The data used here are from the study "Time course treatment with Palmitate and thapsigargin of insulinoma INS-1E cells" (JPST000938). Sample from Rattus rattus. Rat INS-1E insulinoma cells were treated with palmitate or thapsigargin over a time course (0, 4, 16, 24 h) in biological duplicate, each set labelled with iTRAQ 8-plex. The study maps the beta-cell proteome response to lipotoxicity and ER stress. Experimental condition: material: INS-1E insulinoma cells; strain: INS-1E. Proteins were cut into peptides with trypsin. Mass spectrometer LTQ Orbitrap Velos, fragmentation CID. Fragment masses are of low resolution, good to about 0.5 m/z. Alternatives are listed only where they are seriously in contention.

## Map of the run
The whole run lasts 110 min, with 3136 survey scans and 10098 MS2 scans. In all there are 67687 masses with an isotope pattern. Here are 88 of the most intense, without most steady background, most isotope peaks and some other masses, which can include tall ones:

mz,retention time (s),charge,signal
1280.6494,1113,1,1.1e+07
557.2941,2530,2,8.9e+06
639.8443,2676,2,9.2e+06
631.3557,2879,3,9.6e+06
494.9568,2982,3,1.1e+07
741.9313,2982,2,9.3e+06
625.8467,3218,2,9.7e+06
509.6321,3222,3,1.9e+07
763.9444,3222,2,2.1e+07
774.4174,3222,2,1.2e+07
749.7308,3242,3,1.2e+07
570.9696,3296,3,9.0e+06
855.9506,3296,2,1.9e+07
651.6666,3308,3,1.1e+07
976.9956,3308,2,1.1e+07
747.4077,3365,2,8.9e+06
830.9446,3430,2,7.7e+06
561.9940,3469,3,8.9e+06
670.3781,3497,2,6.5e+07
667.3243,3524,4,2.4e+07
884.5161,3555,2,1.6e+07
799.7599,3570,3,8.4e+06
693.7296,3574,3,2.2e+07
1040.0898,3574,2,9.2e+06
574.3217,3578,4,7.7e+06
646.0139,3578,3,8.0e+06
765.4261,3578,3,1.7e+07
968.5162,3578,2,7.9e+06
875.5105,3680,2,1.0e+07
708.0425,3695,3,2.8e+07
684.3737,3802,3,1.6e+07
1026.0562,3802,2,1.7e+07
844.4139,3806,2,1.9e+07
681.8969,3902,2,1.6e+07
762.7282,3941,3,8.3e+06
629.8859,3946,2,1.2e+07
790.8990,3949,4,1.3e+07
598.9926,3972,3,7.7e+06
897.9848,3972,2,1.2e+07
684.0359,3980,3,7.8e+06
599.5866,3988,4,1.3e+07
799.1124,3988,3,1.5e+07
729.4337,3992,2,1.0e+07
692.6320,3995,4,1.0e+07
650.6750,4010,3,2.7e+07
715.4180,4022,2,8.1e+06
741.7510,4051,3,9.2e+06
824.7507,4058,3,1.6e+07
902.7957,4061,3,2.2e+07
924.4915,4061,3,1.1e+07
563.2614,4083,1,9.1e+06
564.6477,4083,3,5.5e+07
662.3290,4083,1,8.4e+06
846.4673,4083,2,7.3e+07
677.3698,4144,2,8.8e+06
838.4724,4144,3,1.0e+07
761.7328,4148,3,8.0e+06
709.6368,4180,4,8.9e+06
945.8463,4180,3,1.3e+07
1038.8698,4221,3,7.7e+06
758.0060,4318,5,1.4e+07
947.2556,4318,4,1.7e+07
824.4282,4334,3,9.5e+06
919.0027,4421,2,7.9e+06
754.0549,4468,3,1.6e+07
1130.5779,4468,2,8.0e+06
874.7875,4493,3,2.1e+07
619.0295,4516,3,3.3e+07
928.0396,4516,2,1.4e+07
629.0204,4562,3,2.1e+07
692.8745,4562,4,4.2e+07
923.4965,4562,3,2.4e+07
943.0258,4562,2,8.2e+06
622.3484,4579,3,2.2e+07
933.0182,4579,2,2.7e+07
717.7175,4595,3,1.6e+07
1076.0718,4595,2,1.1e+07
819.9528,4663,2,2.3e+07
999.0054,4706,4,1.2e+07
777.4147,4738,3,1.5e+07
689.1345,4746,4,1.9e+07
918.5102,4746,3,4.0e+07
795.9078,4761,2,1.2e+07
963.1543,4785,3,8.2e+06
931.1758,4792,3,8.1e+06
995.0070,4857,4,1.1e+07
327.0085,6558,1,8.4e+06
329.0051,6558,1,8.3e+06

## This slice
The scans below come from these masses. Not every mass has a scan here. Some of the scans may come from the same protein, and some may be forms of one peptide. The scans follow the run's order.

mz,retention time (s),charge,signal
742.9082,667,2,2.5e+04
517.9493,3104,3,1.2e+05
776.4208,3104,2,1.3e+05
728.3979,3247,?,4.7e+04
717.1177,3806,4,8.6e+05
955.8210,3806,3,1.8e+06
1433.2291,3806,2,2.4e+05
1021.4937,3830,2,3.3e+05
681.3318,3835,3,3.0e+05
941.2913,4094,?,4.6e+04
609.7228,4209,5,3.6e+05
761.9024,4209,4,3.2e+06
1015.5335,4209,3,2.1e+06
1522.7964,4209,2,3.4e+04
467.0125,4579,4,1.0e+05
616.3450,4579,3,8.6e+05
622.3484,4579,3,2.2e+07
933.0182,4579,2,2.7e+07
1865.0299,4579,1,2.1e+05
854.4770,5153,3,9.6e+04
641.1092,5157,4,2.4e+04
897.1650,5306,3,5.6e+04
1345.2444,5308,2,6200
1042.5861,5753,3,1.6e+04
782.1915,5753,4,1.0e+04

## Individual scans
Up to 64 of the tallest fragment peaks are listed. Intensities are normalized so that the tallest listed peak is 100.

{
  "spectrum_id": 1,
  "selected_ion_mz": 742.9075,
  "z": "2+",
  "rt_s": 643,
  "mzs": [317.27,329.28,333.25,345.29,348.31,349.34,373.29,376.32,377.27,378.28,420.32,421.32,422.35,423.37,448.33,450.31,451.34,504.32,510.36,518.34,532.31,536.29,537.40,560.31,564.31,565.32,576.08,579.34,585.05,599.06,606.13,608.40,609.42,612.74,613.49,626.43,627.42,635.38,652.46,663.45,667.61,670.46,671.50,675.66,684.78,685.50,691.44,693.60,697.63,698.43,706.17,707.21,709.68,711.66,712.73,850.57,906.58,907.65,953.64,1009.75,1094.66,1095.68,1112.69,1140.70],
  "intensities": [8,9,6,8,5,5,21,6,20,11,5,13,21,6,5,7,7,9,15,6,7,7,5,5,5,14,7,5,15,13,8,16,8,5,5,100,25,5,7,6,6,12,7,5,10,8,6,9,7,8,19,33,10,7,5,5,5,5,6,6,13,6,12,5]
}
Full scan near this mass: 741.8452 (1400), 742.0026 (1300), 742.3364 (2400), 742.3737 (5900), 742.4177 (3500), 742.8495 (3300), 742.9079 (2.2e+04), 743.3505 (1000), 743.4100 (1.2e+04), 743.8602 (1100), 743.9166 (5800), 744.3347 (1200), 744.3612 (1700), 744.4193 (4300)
Peptide call: no reliable match

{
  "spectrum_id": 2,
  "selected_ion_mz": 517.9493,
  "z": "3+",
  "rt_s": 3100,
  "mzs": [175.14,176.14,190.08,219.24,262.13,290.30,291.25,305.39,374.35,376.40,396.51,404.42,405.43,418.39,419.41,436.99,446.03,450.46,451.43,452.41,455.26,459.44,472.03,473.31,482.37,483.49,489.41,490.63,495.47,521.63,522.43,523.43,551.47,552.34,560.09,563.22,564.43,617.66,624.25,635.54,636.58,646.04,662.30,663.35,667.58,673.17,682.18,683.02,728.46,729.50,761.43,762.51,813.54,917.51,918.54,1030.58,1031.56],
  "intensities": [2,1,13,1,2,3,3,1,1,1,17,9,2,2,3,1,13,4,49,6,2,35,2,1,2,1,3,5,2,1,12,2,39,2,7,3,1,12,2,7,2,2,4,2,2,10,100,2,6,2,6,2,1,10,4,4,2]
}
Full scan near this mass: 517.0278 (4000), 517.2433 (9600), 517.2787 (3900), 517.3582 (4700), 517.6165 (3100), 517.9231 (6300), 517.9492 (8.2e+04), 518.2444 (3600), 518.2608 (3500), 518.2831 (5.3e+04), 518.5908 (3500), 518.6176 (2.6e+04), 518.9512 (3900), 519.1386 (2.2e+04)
Peptide call: [Acetyl]-M[Oxidation]EDEVVRIAK[iTRAQ8plex] (prob. 99%)
From: Transcription elongation factor A protein 1 (Tcea1, Q4KLL0, Rattus norvegicus)
Fragment matches: 682.18 (y9(2+)); 451.43 (y1); 551.47 (b9(2+)); 459.44 (b7(2+)); 396.51 (y4(2+)); 446.03 (y5(2+)); 190.08 (b1); 617.66 (y8(2+)); 522.43 (y2); 917.51 (b7); 673.17 (y9-H2O(2+)); 635.54 (y3); 560.09 (y7(2+)); 452.41 (y1 isotope); 761.43 (b6); 918.54 (b7 isotope); 662.30 (b5); 450.46 (b7-H2O(2+)); 1030.58 (b8); 291.25 (a2); 563.22 (b4); 495.47 (y6(2+)); 1031.56 (b8 isotope); 762.51 (b6 isotope); 663.35 (b5 isotope); 523.43 (y2 isotope); 636.58 (y3 isotope)

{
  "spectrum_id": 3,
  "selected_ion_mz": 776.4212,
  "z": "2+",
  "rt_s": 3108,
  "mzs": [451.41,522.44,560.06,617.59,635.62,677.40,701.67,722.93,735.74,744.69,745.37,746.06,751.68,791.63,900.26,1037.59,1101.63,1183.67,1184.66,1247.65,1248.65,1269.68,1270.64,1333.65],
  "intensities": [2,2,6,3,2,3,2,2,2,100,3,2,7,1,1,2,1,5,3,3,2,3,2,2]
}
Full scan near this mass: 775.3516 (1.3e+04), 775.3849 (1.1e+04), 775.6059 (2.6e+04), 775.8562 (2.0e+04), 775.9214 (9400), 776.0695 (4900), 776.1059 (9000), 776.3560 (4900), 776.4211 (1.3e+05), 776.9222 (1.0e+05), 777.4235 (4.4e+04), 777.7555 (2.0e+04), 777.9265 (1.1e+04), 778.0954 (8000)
Same neutral mass as scan 2, in a different charge state and at about the same time. Recurring here: scan 2's y1, y2, y3 and y7(2+).
Peptide call: [Acetyl]-M[Oxidation]EDEVVRIAK[iTRAQ8plex] (prob. 90%)
From: Transcription elongation factor A protein 1 (Tcea1, Q4KLL0, Rattus norvegicus)
Fragment matches: 560.06 (y7(2+)); 451.41 (y1); 522.44 (y2); 635.62 (y3); 1101.63 (b9); 791.63 (y4)

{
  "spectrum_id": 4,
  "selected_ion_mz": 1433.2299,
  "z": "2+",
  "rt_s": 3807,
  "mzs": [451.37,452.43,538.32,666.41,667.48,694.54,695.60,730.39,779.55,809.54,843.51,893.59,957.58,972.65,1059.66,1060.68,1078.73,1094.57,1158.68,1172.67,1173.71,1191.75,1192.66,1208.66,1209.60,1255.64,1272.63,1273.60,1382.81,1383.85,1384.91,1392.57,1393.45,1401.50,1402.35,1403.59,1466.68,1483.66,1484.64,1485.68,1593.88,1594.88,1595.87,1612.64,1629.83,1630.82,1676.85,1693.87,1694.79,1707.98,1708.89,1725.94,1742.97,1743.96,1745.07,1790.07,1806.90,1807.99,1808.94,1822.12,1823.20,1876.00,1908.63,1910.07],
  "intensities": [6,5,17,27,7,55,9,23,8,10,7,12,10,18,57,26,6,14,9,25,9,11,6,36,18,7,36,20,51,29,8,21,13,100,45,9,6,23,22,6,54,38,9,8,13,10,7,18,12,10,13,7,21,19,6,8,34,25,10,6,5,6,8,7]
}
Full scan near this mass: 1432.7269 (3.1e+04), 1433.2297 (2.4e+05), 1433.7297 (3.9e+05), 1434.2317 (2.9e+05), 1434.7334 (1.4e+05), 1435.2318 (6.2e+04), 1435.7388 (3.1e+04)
Peptide call: [iTRAQ8plex]-M[Oxidation]YDLNSNNPNPIISYDGVSK[iTRAQ8plex] (prob. 99%)
From: Target of rapamycin complex subunit LST8 (Mlst8, Q9Z2K5, Rattus norvegicus)
Fragment matches: 1059.66 (y7); 694.54 (y4); 1593.88 (y12); 1382.81 (y10); 1594.88 (y12 isotope); 1272.63 (b8); 1806.90 (b13); 1383.85 (y10 isotope); 1060.68 (y7 isotope); 1807.99 (b13 isotope); 1172.67 (y8); 1483.66 (b10); 730.39 (b3); 1484.64 (b10 isotope); 1273.60 (b8 isotope); 1693.87 (b12); 972.65 (y6); 538.32 (y2); 1694.79 (b12 isotope); 809.54 (y5); 957.58 (b5); 1707.98 (y13); 695.60 (y4 isotope); 1173.71 (y8 isotope); 1158.68 (b7); 1790.07 (b13-NH3); 843.51 (b4); 1255.64 (b8-NH3); 1676.85 (b12-NH3); 1466.68 (b10-NH3); 1822.12 (y14); 451.37 (y1); 1876.00 (b14-H2O); 1823.20 (y14 isotope)

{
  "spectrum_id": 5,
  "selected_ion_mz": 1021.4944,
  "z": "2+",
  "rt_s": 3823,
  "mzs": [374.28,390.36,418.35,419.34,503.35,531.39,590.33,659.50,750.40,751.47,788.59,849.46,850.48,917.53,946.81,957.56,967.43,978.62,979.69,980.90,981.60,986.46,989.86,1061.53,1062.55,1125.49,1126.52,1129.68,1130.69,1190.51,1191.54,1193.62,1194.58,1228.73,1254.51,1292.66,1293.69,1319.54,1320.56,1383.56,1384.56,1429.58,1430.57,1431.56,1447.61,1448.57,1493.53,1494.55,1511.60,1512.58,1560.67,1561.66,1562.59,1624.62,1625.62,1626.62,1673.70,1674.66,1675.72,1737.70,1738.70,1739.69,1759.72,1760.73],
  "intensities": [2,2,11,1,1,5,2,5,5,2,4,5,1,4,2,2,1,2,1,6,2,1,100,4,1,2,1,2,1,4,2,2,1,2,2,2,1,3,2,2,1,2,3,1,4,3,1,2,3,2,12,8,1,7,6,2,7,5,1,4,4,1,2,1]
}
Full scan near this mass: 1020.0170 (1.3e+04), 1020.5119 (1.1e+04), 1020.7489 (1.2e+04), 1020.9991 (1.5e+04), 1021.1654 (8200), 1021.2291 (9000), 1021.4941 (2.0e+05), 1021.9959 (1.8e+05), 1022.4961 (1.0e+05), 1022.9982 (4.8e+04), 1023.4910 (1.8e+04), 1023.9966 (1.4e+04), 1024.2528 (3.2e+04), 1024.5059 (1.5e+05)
Peptide call: [iTRAQ8plex]-IIQEEM[Oxidation]EVC[Carbamidomethyl]SEAAGR (prob. 99%)
From: Protein prenyltransferase alpha subunit repeat containing 1 (Ptar1, D3ZWG9, Rattus norvegicus)
Fragment matches: 418.35 (b1); 1624.62 (y14); 1625.62 (y14 isotope); 531.39 (b2); 849.46 (y8); 659.50 (b3); 750.40 (y7); 917.53 (b5); 788.59 (b4); 1511.60 (y13); 1494.55 (y13-NH3); 390.36 (a1); 1383.56 (y12); 1193.62 (b7); 1254.51 (y11); 1125.49 (y10); 374.28 (y4); 1512.58 (y13 isotope); 590.33 (y6); 751.47 (y7 isotope); 850.48 (y8 isotope); 1384.56 (y12 isotope); 419.34 (b1 isotope); 1126.52 (y10 isotope); 1194.58 (b7 isotope)

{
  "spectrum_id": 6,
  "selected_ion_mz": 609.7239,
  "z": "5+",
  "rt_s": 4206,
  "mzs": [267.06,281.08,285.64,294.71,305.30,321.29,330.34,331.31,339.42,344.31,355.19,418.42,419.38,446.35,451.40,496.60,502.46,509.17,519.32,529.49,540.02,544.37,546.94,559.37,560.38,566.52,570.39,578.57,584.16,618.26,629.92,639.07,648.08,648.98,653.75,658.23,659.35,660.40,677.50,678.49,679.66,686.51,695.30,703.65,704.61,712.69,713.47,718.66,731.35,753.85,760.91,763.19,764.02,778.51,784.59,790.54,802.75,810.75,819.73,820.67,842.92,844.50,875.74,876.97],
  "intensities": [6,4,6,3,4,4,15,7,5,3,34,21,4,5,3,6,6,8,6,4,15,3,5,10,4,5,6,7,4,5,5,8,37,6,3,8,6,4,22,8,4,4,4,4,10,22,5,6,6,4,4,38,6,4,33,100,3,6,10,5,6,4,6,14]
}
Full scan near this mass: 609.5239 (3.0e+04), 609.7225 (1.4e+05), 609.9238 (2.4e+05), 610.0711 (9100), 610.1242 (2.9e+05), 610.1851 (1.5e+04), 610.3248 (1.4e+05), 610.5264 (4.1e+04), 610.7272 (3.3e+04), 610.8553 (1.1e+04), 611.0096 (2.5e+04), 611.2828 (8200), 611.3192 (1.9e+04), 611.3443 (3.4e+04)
Peptide call: [iTRAQ8plex]-ITSAPDM[Oxidation]EEILTESESK[iTRAQ8plex]LDGVR (prob. 99%)
From: Translin-associated protein X (Tsnax, Q9JHB5, Rattus norvegicus)
Fragment matches: 790.54 (y18(3+)); 763.19 (y11(2+)); 648.08 (y9(2+) or b9(2+)); 712.69 (y10(2+)); 677.50 (b4); 418.42 (b1); 540.02 (y7(2+)); 819.73 (y12(2+)); 704.61 (b10(2+)); 559.37 (y5); 509.17 (y11(3+)); 678.49 (b4 isotope); 519.32 (b2); 446.35 (y4); 419.38 (b1 isotope); 560.38 (y5 isotope)

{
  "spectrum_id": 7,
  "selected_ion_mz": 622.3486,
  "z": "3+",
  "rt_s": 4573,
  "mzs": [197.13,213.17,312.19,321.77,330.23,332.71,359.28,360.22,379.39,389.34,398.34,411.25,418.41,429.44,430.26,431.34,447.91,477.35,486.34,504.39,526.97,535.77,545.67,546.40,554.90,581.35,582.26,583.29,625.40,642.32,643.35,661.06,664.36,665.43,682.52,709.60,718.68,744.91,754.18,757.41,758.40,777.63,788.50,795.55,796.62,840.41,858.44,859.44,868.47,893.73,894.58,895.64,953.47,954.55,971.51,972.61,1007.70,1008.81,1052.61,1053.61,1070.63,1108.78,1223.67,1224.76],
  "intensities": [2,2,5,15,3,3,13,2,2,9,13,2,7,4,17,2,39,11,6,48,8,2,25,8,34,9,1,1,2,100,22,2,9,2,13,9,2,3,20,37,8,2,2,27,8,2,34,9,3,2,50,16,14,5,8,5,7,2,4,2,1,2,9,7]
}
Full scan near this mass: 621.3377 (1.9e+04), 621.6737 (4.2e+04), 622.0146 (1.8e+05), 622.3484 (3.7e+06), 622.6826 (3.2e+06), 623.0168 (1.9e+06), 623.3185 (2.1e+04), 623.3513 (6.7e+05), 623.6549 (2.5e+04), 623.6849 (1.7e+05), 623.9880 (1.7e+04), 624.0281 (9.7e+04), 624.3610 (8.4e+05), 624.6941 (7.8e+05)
Peptide call: [iTRAQ8plex]-LYTLVLTDPDAPSR (prob. 99%)
From: Phosphatidylethanolamine-binding protein 1 (Pebp1, P31044, Rattus norvegicus)
Fragment matches: 642.32 (y6); 894.58 (b5); 504.39 (b6(2+)); 447.91 (b5(2+)); 757.41 (y7); 858.44 (y8); 554.90 (b7(2+)); 795.55 (b4); 643.35 (y6 isotope); 754.18 (b11(2+)); 430.26 (y4); 895.64 (b5 isotope); 321.77 (y6(2+)); 953.47 (y9-H2O); 359.28 (y3); 398.34 (b4(2+)); 682.52 (b3); 477.35 (y9-H2O(2+)); 581.35 (b2); 859.44 (y8 isotope); 1223.67 (b8); 664.36 (b3-H2O); 709.60 (b10-H2O(2+)); 758.40 (y7 isotope); 971.51 (y9); 796.62 (b4 isotope); 526.97 (y10-H2O(2+)); 1007.70 (b6); 418.41 (b1); 1224.76 (b8 isotope); 486.34 (y9(2+)); 972.61 (y9 isotope); 954.55 (y9-H2O isotope); 1052.61 (y10-H2O); 744.91 (b11-H2O(2+)); 718.68 (b10(2+)); 1008.81 (b6 isotope); 379.39 (y7(2+)); 840.41 (y8-H2O); 1108.78 (b7); 665.43 (b3-H2O isotope); 431.34 (y4 isotope); 1053.61 (y10-H2O isotope); 360.22 (y3 isotope); 582.26 (b2 isotope); 1070.63 (y10)

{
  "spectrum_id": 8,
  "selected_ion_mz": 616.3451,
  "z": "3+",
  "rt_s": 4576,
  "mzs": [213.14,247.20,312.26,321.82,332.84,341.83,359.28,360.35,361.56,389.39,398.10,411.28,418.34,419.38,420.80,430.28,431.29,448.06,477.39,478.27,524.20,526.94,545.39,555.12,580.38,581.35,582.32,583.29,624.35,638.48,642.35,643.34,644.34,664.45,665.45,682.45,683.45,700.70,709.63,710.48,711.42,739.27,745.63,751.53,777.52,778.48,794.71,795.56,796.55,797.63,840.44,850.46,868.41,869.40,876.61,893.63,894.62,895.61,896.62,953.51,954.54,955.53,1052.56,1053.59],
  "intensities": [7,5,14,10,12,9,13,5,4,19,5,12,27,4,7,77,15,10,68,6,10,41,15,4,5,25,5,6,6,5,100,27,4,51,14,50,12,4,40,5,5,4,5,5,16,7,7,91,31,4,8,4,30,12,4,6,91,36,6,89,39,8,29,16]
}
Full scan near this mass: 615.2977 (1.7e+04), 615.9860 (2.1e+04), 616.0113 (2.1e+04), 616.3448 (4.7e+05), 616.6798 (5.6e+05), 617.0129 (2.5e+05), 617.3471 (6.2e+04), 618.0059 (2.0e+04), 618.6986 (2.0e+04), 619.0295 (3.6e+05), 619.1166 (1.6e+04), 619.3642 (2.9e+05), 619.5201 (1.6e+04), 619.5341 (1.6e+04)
Relative to scan 7, this peptide measures about 18.01 Da lighter. The peaks in common include scan 7's b4, b5, b5(2+), b7(2+), y3, y4, y6 and y6(2+). Shifted by that mass, divided by the ion's charge: scan 7's b10(2+) to 709.63, y7 to 739.27, y8 to 840.44, y9 to 953.51, y9(2+) to 477.39.
Peptide call: [iTRAQ8plex]-LYTLVLTD[Dehydrated]PDAPSR (prob. 65%) or [iTRAQ8plex]-LYTLVLT[Dehydrated]DPDAPSR (prob. 25%)
From: Phosphatidylethanolamine-binding protein 1 (Pebp1, P31044, Rattus norvegicus)
Fragment matches under the best match: 642.35 (y6); 795.56 (b4); 894.62 (b5); 953.51 (y9); 430.28 (y4); 477.39 (y9(2+)); 664.45 (b3-H2O); 682.45 (b3); 526.94 (y10(2+)); 709.63 (b10(2+)); 954.54 (y9 isotope); 895.61 (b5 isotope); 796.55 (b4 isotope); 1052.56 (y10); 643.34 (y6 isotope); 418.34 (b1); 581.35 (b2); 1053.59 (y10 isotope); 777.52 (b4-H2O); 545.39 (y5); 431.29 (y4 isotope); 665.45 (b3-H2O isotope); 359.28 (y3); 683.45 (b3 isotope); 321.82 (y6(2+)); 448.06 (b5(2+)); 341.83 (b3(2+)); 840.44 (y8); 420.80 (y8(2+)); 778.48 (b4-H2O isotope); 583.29 (y11(2+)); 624.35 (y6-H2O); 582.32 (b2 isotope); 360.35 (y3 isotope); 555.12 (b7(2+)); 876.61 (b5-H2O); 419.38 (b1 isotope); 739.27 (y7)

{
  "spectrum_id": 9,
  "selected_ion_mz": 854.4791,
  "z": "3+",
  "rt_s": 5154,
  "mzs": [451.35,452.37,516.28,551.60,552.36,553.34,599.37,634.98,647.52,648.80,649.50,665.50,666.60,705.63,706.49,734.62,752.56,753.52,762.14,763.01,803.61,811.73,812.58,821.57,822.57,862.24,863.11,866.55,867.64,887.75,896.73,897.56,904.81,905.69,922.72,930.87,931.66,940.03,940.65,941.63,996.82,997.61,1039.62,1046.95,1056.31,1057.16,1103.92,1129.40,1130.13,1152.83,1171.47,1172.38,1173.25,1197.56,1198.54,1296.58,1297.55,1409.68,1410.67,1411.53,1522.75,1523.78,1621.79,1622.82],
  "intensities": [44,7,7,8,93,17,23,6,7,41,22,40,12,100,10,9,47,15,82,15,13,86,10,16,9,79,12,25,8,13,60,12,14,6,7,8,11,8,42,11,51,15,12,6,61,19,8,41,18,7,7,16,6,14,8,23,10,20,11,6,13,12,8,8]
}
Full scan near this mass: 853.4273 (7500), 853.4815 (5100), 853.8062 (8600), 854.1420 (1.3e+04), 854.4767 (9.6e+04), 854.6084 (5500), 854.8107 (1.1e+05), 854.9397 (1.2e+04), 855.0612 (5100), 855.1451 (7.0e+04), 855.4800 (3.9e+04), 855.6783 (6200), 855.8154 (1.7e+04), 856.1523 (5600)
Peptide call: [iTRAQ8plex]-EM[Oxidation]ATISEDVIIVTSSLTK[iTRAQ8plex] (prob. 99%)
From: Coatomer subunit gamma-2 (Copg2, D4ABY2, Rattus norvegicus)
Fragment matches: 705.63 (b10(2+)); 552.36 (y2); 811.73 (b12(2+)); 762.14 (b11(2+)); 862.24 (b13(2+)); 1056.31 (b17(2+)); 996.82 (b16-H2O(2+)); 752.56 (y4); 451.35 (y1); 940.65 (y6); 648.80 (b9(2+)); 665.50 (y3); 866.55 (b5); 599.37 (b8(2+)); 1296.58 (b9); 1409.68 (b10); 821.57 (y5-H2O); 753.52 (y4 isotope); 1197.56 (b8); 1522.75 (b11); 1039.62 (y7); 666.60 (y3 isotope); 1523.78 (b11 isotope); 1410.67 (b10 isotope); 941.63 (y6 isotope); 1297.55 (b9 isotope); 940.03 (b15-H2O(2+)); 1621.79 (b12); 867.64 (b5 isotope); 1622.82 (b12 isotope); 1198.54 (b8 isotope); 452.37 (y1 isotope); 1152.83 (y8); 647.52 (y3-H2O); 922.72 (y6-H2O)

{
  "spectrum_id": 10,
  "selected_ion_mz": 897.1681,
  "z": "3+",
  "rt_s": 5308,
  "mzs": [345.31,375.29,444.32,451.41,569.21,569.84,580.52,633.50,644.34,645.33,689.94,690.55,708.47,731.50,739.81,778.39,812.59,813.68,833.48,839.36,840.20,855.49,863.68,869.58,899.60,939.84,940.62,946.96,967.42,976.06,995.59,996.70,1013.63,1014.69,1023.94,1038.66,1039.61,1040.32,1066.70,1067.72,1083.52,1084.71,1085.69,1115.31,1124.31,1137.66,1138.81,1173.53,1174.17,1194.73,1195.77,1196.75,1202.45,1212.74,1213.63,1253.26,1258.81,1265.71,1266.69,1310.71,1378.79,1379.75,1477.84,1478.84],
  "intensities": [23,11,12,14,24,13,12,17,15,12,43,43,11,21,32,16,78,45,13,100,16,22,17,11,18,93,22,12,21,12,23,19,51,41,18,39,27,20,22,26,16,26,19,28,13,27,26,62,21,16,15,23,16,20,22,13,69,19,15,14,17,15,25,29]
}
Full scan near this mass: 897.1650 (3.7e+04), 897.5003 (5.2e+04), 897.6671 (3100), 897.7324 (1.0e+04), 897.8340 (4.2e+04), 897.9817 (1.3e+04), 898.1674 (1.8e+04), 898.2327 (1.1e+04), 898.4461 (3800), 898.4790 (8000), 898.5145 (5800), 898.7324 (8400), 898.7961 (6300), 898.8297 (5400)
Peptide call: [iTRAQ8plex]-SVDN[Deamidated]GIFVQLVQANSPASLVGLR (prob. 90%)
From: Syntenin-1 (Sdcbp, Q9JI92, Rattus norvegicus)
Fragment matches: 839.36 (b13(2+)); 939.84 (b15(2+)); 812.59 (y8); 1173.53 (b20(2+)); 1013.63 (y10); 813.68 (y8 isotope); 689.94 (b10(2+)); 1014.69 (y10 isotope); 1038.66 (b7); 739.81 (b11(2+)); 1478.84 (b11 isotope); 1039.61 (b7 isotope); 1137.66 (b8); 1084.71 (y11); 1477.84 (b11); 995.59 (y10-H2O); 345.31 (y3); 1212.74 (y12); 1265.71 (b9); 1085.69 (y11 isotope); 996.70 (y10-H2O isotope); 899.60 (y9); 1023.94 (b17(2+)); 1378.79 (b10); 778.39 (b5); 1194.73 (y12-H2O); 1266.69 (b9 isotope); 1379.75 (b10 isotope); 644.34 (y6); 444.32 (y4)

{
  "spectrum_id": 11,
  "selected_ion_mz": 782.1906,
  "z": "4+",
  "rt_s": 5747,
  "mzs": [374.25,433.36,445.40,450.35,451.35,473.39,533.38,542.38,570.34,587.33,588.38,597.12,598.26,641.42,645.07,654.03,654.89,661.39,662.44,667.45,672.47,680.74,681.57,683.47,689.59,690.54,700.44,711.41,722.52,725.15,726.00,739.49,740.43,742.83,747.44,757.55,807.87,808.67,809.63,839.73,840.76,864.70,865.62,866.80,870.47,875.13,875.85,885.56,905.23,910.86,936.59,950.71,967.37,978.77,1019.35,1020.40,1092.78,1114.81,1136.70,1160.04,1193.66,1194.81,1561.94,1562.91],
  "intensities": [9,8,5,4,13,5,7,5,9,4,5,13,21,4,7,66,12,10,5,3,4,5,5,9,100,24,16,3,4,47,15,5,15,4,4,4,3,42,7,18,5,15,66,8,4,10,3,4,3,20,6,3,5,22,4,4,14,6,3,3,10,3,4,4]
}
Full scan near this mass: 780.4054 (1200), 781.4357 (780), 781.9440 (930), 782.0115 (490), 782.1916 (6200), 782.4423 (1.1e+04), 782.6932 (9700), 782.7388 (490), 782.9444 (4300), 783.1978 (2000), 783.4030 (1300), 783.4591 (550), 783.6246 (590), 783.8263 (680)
Peptide call: [iTRAQ8plex]-QDIFQEQLAAIPEFVNLGPLFK[iTRAQ8plex] (prob. 99%)
From: Coatomer subunit gamma-2 (Copg2, D4ABY2, Rattus norvegicus)
Fragment matches: 689.59 (b9(2+)); 865.62 (y5); 654.03 (b8(2+)); 725.15 (b10(2+)); 808.67 (y4); 978.77 (y6); 598.26 (y2); 910.86 (y14(2+)); 839.73 (y12(2+)); 1092.78 (y7); 451.35 (y1); 661.39 (b3); 875.13 (y13(2+)); 1193.66 (b7); 866.80 (y5 isotope); 809.63 (y4 isotope); 936.59 (b5); 967.37 (y15(2+)); 662.44 (b3 isotope); 885.56 (b13-H2O(2+)); 1562.91 (b11 isotope); 1561.94 (b11); 711.41 (y3); 1194.81 (b7 isotope)

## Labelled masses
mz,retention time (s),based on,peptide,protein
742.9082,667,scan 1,unassigned,-
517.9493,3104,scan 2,[Acetyl]-M[Oxidation]EDEVVRIAK[iTRAQ8plex],Tcea1
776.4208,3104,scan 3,[Acetyl]-M[Oxidation]EDEVVRIAK[iTRAQ8plex],Tcea1
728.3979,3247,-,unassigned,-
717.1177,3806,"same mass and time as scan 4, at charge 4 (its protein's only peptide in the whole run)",[iTRAQ8plex]-M[Oxidation]YDLNSNNPNPIISYDGVSK[iTRAQ8plex],Mlst8 (rests on one peptide)
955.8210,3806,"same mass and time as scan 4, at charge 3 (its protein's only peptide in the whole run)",[iTRAQ8plex]-M[Oxidation]YDLNSNNPNPIISYDGVSK[iTRAQ8plex],Mlst8 (rests on one peptide)
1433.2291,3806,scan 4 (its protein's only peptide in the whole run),[iTRAQ8plex]-M[Oxidation]YDLNSNNPNPIISYDGVSK[iTRAQ8plex],Mlst8 (rests on one peptide)
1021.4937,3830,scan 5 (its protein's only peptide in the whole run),[iTRAQ8plex]-IIQEEM[Oxidation]EVC[Carbamidomethyl]SEAAGR,Ptar1 (rests on one peptide)
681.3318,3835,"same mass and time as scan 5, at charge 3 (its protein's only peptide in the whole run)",[iTRAQ8plex]-IIQEEM[Oxidation]EVC[Carbamidomethyl]SEAAGR,Ptar1 (rests on one peptide)
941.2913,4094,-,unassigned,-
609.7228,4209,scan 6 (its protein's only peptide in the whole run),[iTRAQ8plex]-ITSAPDM[Oxidation]EEILTESESK[iTRAQ8plex]LDGVR,Tsnax (rests on one peptide)
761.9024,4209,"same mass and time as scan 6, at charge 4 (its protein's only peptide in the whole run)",[iTRAQ8plex]-ITSAPDM[Oxidation]EEILTESESK[iTRAQ8plex]LDGVR,Tsnax (rests on one peptide)
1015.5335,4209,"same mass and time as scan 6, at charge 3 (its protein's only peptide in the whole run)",[iTRAQ8plex]-ITSAPDM[Oxidation]EEILTESESK[iTRAQ8plex]LDGVR,Tsnax (rests on one peptide)
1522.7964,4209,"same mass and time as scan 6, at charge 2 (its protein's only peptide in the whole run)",[iTRAQ8plex]-ITSAPDM[Oxidation]EEILTESESK[iTRAQ8plex]LDGVR,Tsnax (rests on one peptide)
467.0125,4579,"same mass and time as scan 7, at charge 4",[iTRAQ8plex]-LYTLVLTDPDAPSR,Pebp1
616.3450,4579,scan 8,[iTRAQ8plex]-LYTLVLTD[Dehydrated]PDAPSR (site uncertain),Pebp1
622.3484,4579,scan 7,[iTRAQ8plex]-LYTLVLTDPDAPSR,Pebp1
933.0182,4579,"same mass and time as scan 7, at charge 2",[iTRAQ8plex]-LYTLVLTDPDAPSR,Pebp1
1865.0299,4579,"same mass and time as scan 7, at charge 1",[iTRAQ8plex]-LYTLVLTDPDAPSR,Pebp1
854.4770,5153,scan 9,[iTRAQ8plex]-EM[Oxidation]ATISEDVIIVTSSLTK[iTRAQ8plex],Copg2
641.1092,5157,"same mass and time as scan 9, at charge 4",[iTRAQ8plex]-EM[Oxidation]ATISEDVIIVTSSLTK[iTRAQ8plex],Copg2
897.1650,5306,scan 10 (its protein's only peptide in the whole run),[iTRAQ8plex]-SVDN[Deamidated]GIFVQLVQANSPASLVGLR,Sdcbp (rests on one peptide)
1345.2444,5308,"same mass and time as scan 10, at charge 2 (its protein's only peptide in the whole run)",[iTRAQ8plex]-SVDN[Deamidated]GIFVQLVQANSPASLVGLR,Sdcbp (rests on one peptide)
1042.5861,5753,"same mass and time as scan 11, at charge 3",[iTRAQ8plex]-QDIFQEQLAAIPEFVNLGPLFK[iTRAQ8plex],Copg2
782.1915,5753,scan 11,[iTRAQ8plex]-QDIFQEQLAAIPEFVNLGPLFK[iTRAQ8plex],Copg2

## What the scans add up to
- Scans 9 and 11: 2 peptides of Coatomer subunit gamma-2 (Copg2, D4ABY2, Rattus norvegicus). These scans cover residues 94-111 and 607-628 of its 715 residues.